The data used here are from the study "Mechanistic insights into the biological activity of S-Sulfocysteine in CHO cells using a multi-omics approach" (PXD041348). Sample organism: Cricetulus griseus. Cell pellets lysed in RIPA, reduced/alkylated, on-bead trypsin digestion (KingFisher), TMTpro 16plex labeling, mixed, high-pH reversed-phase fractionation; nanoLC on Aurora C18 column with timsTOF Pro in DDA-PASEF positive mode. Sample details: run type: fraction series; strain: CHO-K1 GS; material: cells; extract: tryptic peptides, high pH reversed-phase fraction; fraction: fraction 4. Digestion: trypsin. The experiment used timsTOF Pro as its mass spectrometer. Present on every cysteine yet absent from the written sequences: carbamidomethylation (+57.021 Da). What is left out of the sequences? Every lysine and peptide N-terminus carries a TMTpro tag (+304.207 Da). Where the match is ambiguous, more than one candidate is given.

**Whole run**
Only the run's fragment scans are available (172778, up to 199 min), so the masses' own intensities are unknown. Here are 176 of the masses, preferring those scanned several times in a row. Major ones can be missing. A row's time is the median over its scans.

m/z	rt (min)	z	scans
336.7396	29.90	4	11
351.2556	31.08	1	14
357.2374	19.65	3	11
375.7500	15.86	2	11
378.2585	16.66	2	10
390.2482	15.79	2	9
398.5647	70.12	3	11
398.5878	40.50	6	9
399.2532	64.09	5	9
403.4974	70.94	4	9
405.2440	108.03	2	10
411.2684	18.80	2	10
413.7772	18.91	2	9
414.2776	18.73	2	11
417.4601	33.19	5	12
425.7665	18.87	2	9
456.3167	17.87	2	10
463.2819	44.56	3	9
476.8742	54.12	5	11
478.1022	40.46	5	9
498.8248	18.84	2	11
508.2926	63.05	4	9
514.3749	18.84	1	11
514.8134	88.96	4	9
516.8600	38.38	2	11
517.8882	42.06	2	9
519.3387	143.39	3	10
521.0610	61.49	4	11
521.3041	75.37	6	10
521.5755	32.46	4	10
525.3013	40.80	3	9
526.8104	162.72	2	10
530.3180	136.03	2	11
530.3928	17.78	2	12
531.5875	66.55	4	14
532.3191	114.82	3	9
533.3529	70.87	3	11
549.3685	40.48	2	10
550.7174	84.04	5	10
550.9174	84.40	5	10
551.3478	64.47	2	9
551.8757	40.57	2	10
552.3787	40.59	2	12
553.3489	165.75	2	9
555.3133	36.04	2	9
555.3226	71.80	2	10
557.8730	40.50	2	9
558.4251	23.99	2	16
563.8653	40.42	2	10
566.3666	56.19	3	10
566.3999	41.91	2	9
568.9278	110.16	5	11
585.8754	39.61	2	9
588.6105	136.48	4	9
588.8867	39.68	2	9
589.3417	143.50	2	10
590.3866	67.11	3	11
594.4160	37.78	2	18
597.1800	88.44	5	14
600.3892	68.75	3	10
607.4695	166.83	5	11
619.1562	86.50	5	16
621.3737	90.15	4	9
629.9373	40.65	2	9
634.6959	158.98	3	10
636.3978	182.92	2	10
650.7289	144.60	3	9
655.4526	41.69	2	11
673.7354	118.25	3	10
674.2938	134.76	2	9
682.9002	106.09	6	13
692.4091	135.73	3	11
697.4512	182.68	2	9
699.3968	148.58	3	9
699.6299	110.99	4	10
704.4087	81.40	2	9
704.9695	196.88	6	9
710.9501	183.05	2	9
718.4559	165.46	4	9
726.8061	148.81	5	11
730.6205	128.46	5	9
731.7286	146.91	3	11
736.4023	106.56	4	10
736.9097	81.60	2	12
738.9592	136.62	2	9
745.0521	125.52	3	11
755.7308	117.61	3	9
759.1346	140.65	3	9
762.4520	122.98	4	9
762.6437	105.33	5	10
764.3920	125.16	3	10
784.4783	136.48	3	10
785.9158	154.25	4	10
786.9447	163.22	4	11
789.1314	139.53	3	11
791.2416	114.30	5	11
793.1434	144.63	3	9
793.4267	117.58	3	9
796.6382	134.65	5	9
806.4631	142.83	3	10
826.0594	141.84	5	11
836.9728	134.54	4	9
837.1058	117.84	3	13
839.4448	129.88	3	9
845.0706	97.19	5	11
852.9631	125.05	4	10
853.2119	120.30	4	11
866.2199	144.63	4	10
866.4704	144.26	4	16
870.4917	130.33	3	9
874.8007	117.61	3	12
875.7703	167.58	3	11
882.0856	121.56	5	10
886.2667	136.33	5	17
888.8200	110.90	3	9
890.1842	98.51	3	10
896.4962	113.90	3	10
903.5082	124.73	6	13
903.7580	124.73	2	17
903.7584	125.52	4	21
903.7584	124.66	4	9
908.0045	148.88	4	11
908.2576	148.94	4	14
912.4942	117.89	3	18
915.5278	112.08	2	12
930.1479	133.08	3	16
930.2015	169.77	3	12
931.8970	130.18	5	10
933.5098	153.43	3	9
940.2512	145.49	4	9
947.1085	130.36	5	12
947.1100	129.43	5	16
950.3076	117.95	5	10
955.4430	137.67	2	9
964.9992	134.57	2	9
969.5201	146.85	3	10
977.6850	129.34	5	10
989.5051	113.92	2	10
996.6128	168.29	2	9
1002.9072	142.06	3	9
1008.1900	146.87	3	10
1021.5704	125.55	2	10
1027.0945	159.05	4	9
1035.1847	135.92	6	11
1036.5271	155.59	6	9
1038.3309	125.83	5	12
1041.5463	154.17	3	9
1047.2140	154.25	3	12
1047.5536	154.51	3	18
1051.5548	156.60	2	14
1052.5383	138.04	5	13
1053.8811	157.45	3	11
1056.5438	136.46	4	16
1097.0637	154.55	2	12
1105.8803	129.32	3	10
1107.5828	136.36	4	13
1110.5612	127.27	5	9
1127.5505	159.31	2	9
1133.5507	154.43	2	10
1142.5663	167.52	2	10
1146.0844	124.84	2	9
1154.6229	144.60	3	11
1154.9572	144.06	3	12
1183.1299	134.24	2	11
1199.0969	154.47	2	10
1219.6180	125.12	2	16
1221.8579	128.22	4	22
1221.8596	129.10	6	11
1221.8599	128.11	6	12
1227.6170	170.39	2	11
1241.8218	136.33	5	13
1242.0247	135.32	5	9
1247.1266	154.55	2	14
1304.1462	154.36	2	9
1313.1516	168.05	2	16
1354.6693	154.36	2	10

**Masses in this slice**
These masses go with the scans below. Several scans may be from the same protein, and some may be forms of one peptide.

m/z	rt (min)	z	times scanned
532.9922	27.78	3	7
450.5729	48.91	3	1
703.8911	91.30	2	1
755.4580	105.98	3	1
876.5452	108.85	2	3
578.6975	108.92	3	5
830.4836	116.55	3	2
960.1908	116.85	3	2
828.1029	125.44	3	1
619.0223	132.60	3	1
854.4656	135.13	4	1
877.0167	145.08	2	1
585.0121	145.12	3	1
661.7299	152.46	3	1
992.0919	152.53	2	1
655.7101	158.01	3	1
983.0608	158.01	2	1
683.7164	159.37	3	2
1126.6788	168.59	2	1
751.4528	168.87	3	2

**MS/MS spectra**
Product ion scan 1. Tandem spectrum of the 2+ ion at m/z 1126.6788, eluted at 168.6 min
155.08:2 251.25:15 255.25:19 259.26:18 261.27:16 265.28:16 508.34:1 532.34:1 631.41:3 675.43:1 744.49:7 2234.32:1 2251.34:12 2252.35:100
Leading candidate: NLVLPGIGSFTIIDGK (probable, 90%)
From: NEDD8-activating enzyme E1 regulatory subunit (Nae1, A0A9J7FJL3)
Assigned peaks:
y2: 508.34
b2: 532.34
b3: 631.41
b4: 744.49
precursor: 2252.35

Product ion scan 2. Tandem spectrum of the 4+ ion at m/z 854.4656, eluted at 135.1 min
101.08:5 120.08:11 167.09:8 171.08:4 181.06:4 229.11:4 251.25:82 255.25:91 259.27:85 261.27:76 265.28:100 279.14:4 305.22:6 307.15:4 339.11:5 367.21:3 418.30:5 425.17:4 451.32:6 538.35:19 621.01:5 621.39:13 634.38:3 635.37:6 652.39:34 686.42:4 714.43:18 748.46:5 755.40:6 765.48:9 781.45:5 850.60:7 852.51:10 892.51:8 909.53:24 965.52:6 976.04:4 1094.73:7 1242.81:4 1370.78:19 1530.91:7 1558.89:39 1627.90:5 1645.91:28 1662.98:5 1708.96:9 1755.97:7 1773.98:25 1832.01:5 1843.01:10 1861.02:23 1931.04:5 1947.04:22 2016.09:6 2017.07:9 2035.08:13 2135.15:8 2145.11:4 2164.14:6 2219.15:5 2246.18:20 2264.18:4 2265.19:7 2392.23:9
Leading candidate: LKPFFEGMSQSSSQTEIGSLNSK (confident, 99%)
From: Phosphofurin acidic cluster sorting protein 1 isoform X7 (Pacs1, A0A9J7JDX6)
Assigned peaks:
immonium F: 120.08
b1: 418.30
y1: 451.32
y2: 538.35
b5 2+: 621.39
y3-H2O: 634.38
y3-NH3: 635.37
y3: 652.39
b7 2+: 714.43
y4-NH3: 748.46
y4: 765.48
b2: 850.60
y5: 852.51
y6-NH3: 892.51
y6: 909.53
b12-H2O 2+: 965.52
b4: 1094.73
b8: 1558.89
b9-H2O: 1627.90
b9: 1645.91
b10-H2O: 1755.97
b10: 1773.98
b11-H2O: 1843.01
b11: 1861.02
b12-NH3: 1931.04
b13-H2O: 2017.07
b13: 2035.08
b14-H2O: 2145.11
b15-H2O: 2246.18
b15: 2264.18
b15 isotope: 2265.19

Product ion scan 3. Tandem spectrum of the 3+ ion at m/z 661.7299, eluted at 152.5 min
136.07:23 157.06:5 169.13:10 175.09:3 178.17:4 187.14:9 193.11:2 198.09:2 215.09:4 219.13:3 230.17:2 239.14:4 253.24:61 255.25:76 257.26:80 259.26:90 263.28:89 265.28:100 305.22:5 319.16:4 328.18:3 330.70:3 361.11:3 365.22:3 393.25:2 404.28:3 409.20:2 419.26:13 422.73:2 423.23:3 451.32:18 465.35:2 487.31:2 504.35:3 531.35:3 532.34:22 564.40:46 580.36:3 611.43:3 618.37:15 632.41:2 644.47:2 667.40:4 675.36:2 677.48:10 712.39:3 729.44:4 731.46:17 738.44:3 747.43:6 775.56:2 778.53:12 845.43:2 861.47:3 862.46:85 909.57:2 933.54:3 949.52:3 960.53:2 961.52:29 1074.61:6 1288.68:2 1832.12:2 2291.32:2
Leading candidate: NLQSDVLMTIIK (confident, 99%)
From: ATP-dependent DNA/RNA helicase DHX36 (Dhx36, A0A8C2M474)
Assigned peaks:
b1: 419.26
y1: 451.32
a2: 504.35
b2: 532.34
y2: 564.40
a3: 632.41
y3: 677.48
b4: 747.43
y4: 778.53
b5-NH3: 845.43
b5: 862.46
y5: 909.57
b6: 961.52
b7: 1074.61
b9-H2O: 1288.68

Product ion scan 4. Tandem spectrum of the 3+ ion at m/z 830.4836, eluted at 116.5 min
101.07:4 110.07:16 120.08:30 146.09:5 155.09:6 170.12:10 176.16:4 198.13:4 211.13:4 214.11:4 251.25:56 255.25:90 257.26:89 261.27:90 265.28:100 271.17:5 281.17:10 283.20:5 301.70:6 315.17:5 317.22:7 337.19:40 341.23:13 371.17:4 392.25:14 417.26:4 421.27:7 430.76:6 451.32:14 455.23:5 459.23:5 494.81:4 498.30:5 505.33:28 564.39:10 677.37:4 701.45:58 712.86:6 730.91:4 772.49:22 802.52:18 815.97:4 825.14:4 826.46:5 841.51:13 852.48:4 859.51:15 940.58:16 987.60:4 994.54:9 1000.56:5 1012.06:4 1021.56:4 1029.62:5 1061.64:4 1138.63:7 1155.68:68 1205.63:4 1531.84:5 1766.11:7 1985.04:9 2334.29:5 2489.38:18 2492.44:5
Leading candidate: SIPVASVATGFPAGQTHLK (confident, 99%)
From: Deoxyribose-phosphate aldolase (H671_8g19415, A0A061HWY5)
Assigned peaks:
immonium Q: 101.07
immonium H: 110.07
immonium F: 120.08
b1: 392.25
y1: 451.32
int PAGQT: 455.23
b2: 505.33
y2: 564.39
b4: 701.45
y11 2+: 730.91
b5: 772.49
y4: 802.52
y13 2+: 815.97
b6-H2O: 841.51
b6: 859.51
b7-H2O: 940.58
y6: 987.60
b8: 1029.62
y8-NH3: 1138.63
y8: 1155.68
y12: 1531.84

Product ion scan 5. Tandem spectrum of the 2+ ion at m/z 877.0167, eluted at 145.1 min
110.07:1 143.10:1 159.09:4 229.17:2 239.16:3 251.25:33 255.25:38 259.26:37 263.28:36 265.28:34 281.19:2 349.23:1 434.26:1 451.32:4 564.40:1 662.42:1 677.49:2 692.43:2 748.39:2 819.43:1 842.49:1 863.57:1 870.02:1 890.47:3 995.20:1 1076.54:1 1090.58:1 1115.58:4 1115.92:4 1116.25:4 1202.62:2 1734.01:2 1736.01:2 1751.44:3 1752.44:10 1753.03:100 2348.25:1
Leading candidate: EWQAAWLLK (probable, 90%)
From: Deoxyribose-phosphate aldolase (H671_8g19415, A0A061HWY5)
Assigned peaks:
immonium W: 159.09
b1: 434.26
y1: 451.32
y2: 564.40
y3: 677.49
b3: 748.39
b4: 819.43
y4: 863.57
b5: 890.47
b6: 1076.54
precursor: 1753.03

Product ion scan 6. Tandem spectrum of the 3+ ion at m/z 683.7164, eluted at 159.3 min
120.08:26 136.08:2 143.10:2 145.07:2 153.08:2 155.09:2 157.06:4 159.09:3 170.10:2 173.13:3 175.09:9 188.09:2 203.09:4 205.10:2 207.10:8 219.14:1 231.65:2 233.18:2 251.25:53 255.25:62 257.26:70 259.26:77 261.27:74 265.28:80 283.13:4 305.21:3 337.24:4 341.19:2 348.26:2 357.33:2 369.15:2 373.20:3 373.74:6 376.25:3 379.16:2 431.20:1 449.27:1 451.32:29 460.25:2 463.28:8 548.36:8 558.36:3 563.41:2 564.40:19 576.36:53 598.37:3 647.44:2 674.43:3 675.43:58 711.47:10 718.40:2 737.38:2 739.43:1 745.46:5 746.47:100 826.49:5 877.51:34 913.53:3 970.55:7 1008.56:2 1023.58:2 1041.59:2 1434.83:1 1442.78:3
Leading candidate: ASLVAMMAGSDFIK (confident, 99%)
From: Deoxyribose-phosphate aldolase (H671_8g19415, A0A061HWY5)
Assigned peaks:
immonium F: 120.08
tag ion: 305.21
a1: 348.26
b1: 376.25
y1: 451.32
b2: 463.28
a3: 548.36
b3-H2O: 558.36
y2: 564.40
b3: 576.36
a4: 647.44
b4: 675.43
y3: 711.47
y11 2+: 737.38
b5: 746.47
y4: 826.49
b6: 877.51
y5: 913.53
y6: 970.55
b7: 1008.56
y7-H2O: 1023.58
y7: 1041.59

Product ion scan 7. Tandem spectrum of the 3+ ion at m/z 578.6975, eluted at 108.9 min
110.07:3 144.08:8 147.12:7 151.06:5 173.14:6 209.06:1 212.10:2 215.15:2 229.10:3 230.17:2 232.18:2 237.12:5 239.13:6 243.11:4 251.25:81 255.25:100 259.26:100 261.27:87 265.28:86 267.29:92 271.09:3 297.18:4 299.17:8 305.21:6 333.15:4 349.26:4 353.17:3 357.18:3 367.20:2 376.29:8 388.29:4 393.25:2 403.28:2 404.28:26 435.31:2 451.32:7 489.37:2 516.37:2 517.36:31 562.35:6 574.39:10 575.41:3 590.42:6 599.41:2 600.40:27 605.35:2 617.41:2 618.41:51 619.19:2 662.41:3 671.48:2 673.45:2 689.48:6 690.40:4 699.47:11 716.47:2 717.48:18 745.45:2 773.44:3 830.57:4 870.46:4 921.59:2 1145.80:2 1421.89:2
Leading candidate: VLTVINQT(-h2o)QK (probable, 90%)
From: Large ribosomal subunit protein uL29 (Rpl35, A0A8C2QIT5)
Assigned peaks:
tag ion: 305.21
a1: 376.29
b1: 404.28
y1: 451.32
a2: 489.37
b2: 517.36
y2-NH3: 562.35
a3: 590.42
b3-H2O: 600.40
b3: 618.41
y3: 662.41
a4: 689.48
b4-H2O: 699.47
b4: 717.48
y4-NH3: 773.44
b5: 830.57

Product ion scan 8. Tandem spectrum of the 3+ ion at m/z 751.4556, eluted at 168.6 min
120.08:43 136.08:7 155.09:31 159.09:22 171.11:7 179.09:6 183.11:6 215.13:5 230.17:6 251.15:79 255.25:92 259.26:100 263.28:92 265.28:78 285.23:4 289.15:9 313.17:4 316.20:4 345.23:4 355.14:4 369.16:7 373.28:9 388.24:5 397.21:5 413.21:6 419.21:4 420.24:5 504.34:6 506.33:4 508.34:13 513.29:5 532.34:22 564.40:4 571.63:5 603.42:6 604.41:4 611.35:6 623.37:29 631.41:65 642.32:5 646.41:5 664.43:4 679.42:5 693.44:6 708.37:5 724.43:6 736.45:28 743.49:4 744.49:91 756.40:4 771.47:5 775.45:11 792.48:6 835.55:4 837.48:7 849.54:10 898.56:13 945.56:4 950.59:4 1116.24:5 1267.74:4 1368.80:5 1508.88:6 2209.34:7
Same neutral mass as scan 1, at another charge and at about the same time. Recurring here: that scan's b2, b3, b4 and y2.
Leading candidate: NLVLPGIGSFTIIDGK (confident, 99%)
From: NEDD8-activating enzyme E1 regulatory subunit (Nae1, A0A9J7FJL3)
Assigned peaks:
immonium F: 120.08
a2: 504.34
y2: 508.34
b2: 532.34
a3: 603.42
y3: 623.37
b3: 631.41
y4: 736.45
b4: 744.49
y5: 849.54
b6: 898.56
y6: 950.59
y12: 1508.88

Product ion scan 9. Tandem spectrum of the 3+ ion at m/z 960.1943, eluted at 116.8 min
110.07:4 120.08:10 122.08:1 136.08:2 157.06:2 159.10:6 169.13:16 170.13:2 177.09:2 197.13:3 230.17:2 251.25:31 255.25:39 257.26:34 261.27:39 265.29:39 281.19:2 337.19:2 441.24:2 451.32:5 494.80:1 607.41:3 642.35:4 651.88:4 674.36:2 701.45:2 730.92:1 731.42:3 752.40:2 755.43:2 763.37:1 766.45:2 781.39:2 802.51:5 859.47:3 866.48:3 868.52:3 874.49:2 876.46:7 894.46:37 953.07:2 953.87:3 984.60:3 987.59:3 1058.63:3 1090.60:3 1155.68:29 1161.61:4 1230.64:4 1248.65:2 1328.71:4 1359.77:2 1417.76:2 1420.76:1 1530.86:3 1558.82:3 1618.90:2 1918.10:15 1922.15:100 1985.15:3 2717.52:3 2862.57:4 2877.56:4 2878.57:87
Compared with scan 4, the neutral mass is about 389.13 Da heavier. Recurring here: scan 4's y1, y4, y6, y8 and y11 2+. Moved by the same mass: that scan's b1 to 781.39 (b5 here), b2 to 894.46 (b6 here), b4 to 1090.60 (b8 here), b5 to 1161.61 (b9 here), b6 to 1248.65 (b10 here).
Leading candidate: AASCSIPVASVATGFPAGQTHLK (confident, 99%)
From: Deoxyribose-phosphate aldolase (H671_8g19415, A0A061HWY5)
Assigned peaks:
immonium H: 110.07
immonium F: 120.08
y1: 451.32
y9 2+: 651.88
y3: 701.45
y11 2+: 730.92
b5-H2O: 763.37
b5: 781.39
y4: 802.51
y14 2+: 859.47
b6-H2O: 876.46
b6: 894.46
y6: 987.59
y7: 1058.63
b8: 1090.60
y8: 1155.68
b9: 1161.61
b10-H2O: 1230.64
b10: 1248.65
y10: 1359.77
b14-H2O: 1558.82
y17: 1985.15
precursor: 2878.57

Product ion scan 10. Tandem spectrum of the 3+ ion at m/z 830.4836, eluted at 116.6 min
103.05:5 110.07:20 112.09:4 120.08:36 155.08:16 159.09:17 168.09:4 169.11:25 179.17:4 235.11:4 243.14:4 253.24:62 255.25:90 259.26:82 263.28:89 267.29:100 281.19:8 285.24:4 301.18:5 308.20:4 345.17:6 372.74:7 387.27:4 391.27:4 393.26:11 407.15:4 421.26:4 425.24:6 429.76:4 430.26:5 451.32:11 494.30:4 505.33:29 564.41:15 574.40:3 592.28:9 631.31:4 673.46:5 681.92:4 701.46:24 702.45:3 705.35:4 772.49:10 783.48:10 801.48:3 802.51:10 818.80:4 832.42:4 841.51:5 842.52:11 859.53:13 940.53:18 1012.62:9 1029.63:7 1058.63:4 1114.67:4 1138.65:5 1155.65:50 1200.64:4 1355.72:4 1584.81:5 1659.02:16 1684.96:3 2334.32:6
The same precursor as scan 4 and at about the same time. Recurring here: that scan's b2, b4, b5, b6, b8, y1 and y4.
Leading candidate: SIPVASVATGFPAGQTHLK (confident, 99%)
From: Deoxyribose-phosphate aldolase (H671_8g19415, A0A061HWY5)
Assigned peaks:
immonium H: 110.07
immonium F: 120.08
y1: 451.32
y6 2+: 494.30
b2: 505.33
y2: 564.41
a3: 574.40
int PAGQTH: 592.28
a4: 673.46
b4: 701.46
b5: 772.49
y4: 802.51
b6-H2O: 841.51
b6: 859.53
b8: 1029.63
y7: 1058.63
y8-NH3: 1138.65

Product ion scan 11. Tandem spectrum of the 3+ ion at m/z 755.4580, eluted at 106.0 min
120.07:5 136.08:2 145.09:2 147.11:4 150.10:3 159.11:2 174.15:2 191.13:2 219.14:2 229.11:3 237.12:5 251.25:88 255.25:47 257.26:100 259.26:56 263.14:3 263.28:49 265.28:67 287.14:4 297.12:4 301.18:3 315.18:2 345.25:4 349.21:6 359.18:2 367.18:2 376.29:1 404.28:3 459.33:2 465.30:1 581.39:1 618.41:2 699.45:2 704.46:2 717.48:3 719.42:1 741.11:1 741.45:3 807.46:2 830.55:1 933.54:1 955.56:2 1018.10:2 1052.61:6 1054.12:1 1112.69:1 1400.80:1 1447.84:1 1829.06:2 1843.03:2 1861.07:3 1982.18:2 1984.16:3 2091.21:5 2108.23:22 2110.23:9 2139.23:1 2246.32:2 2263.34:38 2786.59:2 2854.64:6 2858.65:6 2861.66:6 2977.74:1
Compared with scan 7, this peptide measures about 530.28 Da heavier. Shared peaks include that scan's b1, b3 and b4.
Leading candidate: VLTVINQTQKENLR (probable, 90%)
From: Large ribosomal subunit protein uL29 (Rpl35, A0A8C2QIT5)
Assigned peaks:
a1: 376.29
b1: 404.28
b3: 618.41
b4: 717.48
y13: 1861.07

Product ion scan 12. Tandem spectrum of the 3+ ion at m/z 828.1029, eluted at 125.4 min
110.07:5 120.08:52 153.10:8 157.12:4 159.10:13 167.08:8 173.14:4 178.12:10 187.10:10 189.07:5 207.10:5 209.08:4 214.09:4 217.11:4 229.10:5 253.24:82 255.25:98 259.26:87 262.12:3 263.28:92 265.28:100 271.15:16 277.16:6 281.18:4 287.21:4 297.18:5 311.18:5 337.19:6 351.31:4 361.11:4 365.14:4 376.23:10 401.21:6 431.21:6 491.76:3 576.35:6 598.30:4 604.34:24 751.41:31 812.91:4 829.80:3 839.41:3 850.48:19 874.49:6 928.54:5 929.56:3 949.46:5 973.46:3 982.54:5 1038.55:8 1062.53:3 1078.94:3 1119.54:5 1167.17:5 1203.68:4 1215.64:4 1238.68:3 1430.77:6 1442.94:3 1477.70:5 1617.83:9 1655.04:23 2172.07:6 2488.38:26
Leading candidate: unknown

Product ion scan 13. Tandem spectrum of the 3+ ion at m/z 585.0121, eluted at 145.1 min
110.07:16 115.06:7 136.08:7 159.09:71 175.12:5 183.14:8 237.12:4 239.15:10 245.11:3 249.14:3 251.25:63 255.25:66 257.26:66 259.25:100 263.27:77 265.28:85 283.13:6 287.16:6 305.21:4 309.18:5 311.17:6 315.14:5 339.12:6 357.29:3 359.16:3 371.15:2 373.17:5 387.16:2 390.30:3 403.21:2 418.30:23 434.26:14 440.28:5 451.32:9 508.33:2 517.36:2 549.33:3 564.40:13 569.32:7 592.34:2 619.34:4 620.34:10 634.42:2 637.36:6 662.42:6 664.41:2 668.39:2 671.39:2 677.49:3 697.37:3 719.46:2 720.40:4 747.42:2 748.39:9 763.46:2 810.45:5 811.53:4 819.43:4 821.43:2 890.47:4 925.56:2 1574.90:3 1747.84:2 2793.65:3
Same neutral mass as scan 5, in a different charge state and at about the same time. Recurring here: that scan's b1, b3, b4, b5, y1, y2 and y3.
Leading candidate: EWQAAWLLK (confident, 99%)
From: Deoxyribose-phosphate aldolase (H671_8g19415, A0A061HWY5)
Assigned peaks:
immonium W: 159.09
tag ion: 305.21
b1: 434.26
y1: 451.32
y2: 564.40
a2: 592.34
b2: 620.34
y3: 677.49
a3: 720.40
b3: 748.39
b4: 819.43
b5: 890.47

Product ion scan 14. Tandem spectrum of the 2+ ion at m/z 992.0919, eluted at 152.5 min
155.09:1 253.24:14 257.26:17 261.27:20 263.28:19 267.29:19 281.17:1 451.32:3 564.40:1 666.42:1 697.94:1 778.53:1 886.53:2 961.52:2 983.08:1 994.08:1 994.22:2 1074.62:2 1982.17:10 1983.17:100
The same neutral mass as scan 3, in a different charge state and at about the same time. The peaks in common include scan 3's b6, b7, y1, y2 and y4.
Leading candidate: NLQSDVLMTIIK (probable, 90%)
From: ATP-dependent DNA/RNA helicase DHX36 (Dhx36, A0A8C2M474)
Assigned peaks:
y1: 451.32
y2: 564.40
y4: 778.53
b6: 961.52
precursor-H2O 2+: 983.08
b7: 1074.62
precursor: 1983.17

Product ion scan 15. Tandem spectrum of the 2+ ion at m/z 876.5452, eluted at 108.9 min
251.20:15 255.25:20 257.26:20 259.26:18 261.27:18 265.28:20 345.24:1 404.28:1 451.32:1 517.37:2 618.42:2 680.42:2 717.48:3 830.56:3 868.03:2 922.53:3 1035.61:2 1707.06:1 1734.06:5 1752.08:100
Relative to scan 7, this peptide measures about 18.01 Da heavier. The peaks in common include scan 7's b1, b2, b4, b5 and y1. Moved by the same mass: scan 7's y3 to 680.42.
Leading candidate: VLTVINQTQK (probable, 90%)
From: Large ribosomal subunit protein uL29 (Rpl35, A0A8C2QIT5)
Assigned peaks:
b1: 404.28
y1: 451.32
b2: 517.37
y3: 680.42
b4: 717.48
b5: 830.56
precursor-NH3 2+: 868.03
y5: 922.53
y6: 1035.61
precursor: 1752.08

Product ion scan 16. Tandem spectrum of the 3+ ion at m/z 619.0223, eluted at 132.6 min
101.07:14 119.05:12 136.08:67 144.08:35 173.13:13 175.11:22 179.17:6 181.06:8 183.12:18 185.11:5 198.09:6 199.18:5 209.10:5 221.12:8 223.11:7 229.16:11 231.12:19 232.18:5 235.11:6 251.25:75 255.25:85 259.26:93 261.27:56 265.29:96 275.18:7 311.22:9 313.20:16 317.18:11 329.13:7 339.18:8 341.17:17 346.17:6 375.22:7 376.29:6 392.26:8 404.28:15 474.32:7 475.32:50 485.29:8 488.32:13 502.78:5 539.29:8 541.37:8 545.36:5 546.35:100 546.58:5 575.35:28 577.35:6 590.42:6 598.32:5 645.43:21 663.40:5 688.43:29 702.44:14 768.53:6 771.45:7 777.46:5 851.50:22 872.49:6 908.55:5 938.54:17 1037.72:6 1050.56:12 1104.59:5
Leading candidate: VAAVGSQSYLSSILR (confident, 99%)
From: Phosphofurin acidic cluster sorting protein 1 isoform X7 (Pacs1, A0A9J7JDX6)
Assigned peaks:
immonium Y: 136.08
a1: 376.29
b1: 404.28
b2: 475.32
y4: 488.32
b3: 546.35
y5: 575.35
b4: 645.43
y6: 688.43
b5: 702.44
y7: 851.50
y8: 938.54

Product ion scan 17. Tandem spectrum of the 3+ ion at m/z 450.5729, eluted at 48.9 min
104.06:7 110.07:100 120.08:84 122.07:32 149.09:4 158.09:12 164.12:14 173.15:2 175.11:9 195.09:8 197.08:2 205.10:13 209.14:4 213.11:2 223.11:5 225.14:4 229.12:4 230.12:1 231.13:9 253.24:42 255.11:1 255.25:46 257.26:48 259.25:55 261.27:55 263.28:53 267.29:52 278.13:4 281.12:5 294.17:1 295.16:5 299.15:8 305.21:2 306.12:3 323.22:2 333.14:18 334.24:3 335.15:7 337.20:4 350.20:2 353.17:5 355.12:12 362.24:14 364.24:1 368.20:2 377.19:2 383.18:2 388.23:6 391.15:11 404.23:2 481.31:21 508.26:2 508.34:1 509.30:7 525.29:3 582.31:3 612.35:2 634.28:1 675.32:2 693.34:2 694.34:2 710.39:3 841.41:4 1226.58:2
Leading candidate: GFMQGHVNR (confident, 98%)
From: ATP-dependent DNA/RNA helicase DHX36 (Dhx36, A0A8C2M474)
Assigned peaks:
immonium H: 110.07
immonium F: 120.08
y1-NH3: 158.09
a1: 334.24
b1: 362.24
y3: 388.23
a2: 481.31
y4-NH3: 508.26
b2: 509.30
y4: 525.29
y5: 582.31
a3: 612.35
y6-NH3: 693.34
y7: 841.41

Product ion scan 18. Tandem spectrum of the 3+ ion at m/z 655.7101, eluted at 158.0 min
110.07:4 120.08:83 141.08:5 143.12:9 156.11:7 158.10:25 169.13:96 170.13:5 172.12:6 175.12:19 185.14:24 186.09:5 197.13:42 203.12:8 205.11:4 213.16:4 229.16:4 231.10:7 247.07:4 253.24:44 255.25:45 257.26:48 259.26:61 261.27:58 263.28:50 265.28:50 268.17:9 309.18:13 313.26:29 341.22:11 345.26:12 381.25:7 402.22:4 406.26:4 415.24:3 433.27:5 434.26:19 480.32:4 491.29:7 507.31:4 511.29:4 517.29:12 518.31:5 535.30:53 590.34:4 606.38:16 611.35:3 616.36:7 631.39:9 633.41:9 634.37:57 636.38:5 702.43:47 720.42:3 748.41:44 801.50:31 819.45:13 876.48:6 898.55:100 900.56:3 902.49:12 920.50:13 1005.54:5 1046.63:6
Leading candidate: ETVNATFPVAIVMLR (confident, 99%)
From: Deoxyribose-phosphate aldolase (H671_8g19415, A0A061HWY5)
Assigned peaks:
immonium F: 120.08
y1-NH3: 158.10
int PV-CO: 169.13
y1: 175.12
int NA: 186.09
int PV: 197.13
int IV: 213.16
int PVA: 268.17
int PVAI: 381.25
y3-NH3: 402.22
a1: 406.26
int FPVA: 415.24
b1: 434.26
int PVAIV: 480.32
a2: 507.31
b2-H2O: 517.29
y4: 518.31
b2: 535.30
a3: 606.38
int PVAIVM: 611.35
b3-H2O: 616.36
y5: 631.39
b3: 634.37
y6: 702.43
a4: 720.42
b4: 748.41
y7: 801.50
b5: 819.45
y8: 898.55
b6-H2O: 902.49
b6: 920.50

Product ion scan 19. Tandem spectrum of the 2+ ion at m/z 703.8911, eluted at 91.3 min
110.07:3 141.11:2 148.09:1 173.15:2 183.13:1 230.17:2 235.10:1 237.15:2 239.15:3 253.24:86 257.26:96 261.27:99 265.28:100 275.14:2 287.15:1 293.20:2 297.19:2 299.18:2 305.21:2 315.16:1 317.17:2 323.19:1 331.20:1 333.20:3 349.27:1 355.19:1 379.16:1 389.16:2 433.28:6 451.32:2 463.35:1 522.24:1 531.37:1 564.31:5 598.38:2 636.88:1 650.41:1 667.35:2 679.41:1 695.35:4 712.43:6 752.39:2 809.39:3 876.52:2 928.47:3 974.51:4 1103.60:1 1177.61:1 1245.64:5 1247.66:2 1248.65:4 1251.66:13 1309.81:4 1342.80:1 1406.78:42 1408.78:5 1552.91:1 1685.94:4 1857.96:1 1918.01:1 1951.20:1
Leading candidate: QMMGGFK (probable, 90%)
From: Protein kinase C and casein kinase substrate in neurons 2 (Pacsin2, A0A8C2MPA4)
Assigned peaks:
tag ion: 305.21
b1: 433.28
y1: 451.32
b2: 564.31
y2: 598.38
a3: 667.35
b3: 695.35
y4: 712.43
b4: 752.39
b5: 809.39
y6: 974.51
precursor: 1406.78

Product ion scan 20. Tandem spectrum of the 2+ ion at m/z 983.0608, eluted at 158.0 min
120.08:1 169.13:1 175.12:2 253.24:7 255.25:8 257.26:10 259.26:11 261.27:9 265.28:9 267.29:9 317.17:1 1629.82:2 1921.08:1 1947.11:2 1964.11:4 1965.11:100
Leading candidate: ETVNATFPVAIVMLR (possible, 60%)
From: Deoxyribose-phosphate aldolase (H671_8g19415, A0A061HWY5), if the peptide is right
Assigned peaks:
immonium F: 120.08
y1: 175.12
precursor: 1965.11

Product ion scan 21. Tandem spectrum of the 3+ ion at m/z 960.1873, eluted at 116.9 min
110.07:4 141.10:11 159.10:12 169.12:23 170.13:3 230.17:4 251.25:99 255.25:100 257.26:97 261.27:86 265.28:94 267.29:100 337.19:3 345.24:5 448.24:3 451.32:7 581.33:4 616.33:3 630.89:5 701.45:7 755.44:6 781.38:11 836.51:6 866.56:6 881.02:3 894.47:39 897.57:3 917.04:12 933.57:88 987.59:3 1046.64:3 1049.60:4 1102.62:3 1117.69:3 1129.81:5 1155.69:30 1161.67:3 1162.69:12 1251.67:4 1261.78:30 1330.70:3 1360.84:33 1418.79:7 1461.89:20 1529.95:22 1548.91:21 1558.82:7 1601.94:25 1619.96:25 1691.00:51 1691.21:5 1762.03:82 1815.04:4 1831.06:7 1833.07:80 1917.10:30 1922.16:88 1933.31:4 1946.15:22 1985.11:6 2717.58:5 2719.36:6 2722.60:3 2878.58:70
The same precursor as scan 9 and at about the same time. The peaks in common include scan 9's b5, b6, y1, y3, y6 and y8.
Leading candidate: AASCSIPVASVATGFPAGQTHLK (probable, 90%)
From: Deoxyribose-phosphate aldolase (H671_8g19415, A0A061HWY5)
Assigned peaks:
immonium H: 110.07
y1: 451.32
y3: 701.45
b5: 781.38
b6: 894.47
y6: 987.59
y18 2+: 1049.60
y8: 1155.69
b12: 1418.79
b14-H2O: 1558.82
y17: 1985.11
precursor: 2878.58

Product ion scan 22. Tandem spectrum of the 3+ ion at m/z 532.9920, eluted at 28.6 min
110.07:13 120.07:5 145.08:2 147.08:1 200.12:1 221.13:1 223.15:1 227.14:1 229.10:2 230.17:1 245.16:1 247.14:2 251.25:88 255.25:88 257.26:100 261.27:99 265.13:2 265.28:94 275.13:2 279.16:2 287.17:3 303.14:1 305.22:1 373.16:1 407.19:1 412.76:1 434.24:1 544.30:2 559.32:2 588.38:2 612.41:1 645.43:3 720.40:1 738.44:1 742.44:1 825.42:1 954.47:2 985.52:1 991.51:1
Leading candidate: none found

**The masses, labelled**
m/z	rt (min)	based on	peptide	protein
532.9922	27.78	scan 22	unknown	-
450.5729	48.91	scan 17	GFMQGHVNR	Dhx36
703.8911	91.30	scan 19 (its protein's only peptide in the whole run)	QMMGGFK	Pacsin2 (rests on one peptide)
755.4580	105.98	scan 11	VLTVINQTQKENLR	Rpl35
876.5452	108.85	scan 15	VLTVINQTQK	Rpl35
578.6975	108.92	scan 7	VLTVINQT(-h2o)QK	Rpl35
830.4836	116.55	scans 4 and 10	SIPVASVATGFPAGQTHLK	Deoxyribose-phosphate aldolase (A0A061HWY5)
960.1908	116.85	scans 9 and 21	AASCSIPVASVATGFPAGQTHLK	Deoxyribose-phosphate aldolase (A0A061HWY5)
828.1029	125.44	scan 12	unknown	-
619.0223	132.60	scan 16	VAAVGSQSYLSSILR	Pacs1
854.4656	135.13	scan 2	LKPFFEGMSQSSSQTEIGSLNSK	Pacs1
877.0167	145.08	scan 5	EWQAAWLLK	Deoxyribose-phosphate aldolase (A0A061HWY5)
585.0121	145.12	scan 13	EWQAAWLLK	Deoxyribose-phosphate aldolase (A0A061HWY5)
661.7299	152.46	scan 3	NLQSDVLMTIIK	Dhx36
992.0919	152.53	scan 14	NLQSDVLMTIIK	Dhx36
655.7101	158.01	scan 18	ETVNATFPVAIVMLR	Deoxyribose-phosphate aldolase (A0A061HWY5)
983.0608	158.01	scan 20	ETVNATFPVAIVMLR (uncertain)	Deoxyribose-phosphate aldolase (A0A061HWY5), if the peptide is right
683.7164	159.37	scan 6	ASLVAMMAGSDFIK	Deoxyribose-phosphate aldolase (A0A061HWY5)
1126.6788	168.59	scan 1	NLVLPGIGSFTIIDGK	Nae1
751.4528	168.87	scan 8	NLVLPGIGSFTIIDGK	Nae1

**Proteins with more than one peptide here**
- Scans 2 and 16: 2 peptides of Phosphofurin acidic cluster sorting protein 1 isoform X7 (Pacs1, A0A9J7JDX6). These scans cover residues 396-418 and 646-660 of its 983 residues.
- Scans 3, 14 and 17: 2 peptides of ATP-dependent DNA/RNA helicase DHX36 (Dhx36, A0A8C2M474). These scans cover residues 336-347 and 417-425 of its 1004 residues.
- Scans 4, 5, 6, 9, 10, 13, 18 and 21: 5 peptides of Deoxyribose-phosphate aldolase (H671_8g19415, A0A061HWY5). These scans cover residues 62-70, 136-158, 226-239 and 245-259 of its 339 residues. Scan 20 may belong here too.
- Scans 7, 11 and 15: 2 peptides of Large ribosomal subunit protein uL29 (Rpl35, A0A8C2QIT5). These scans cover residues 58-71 of its 124 residues.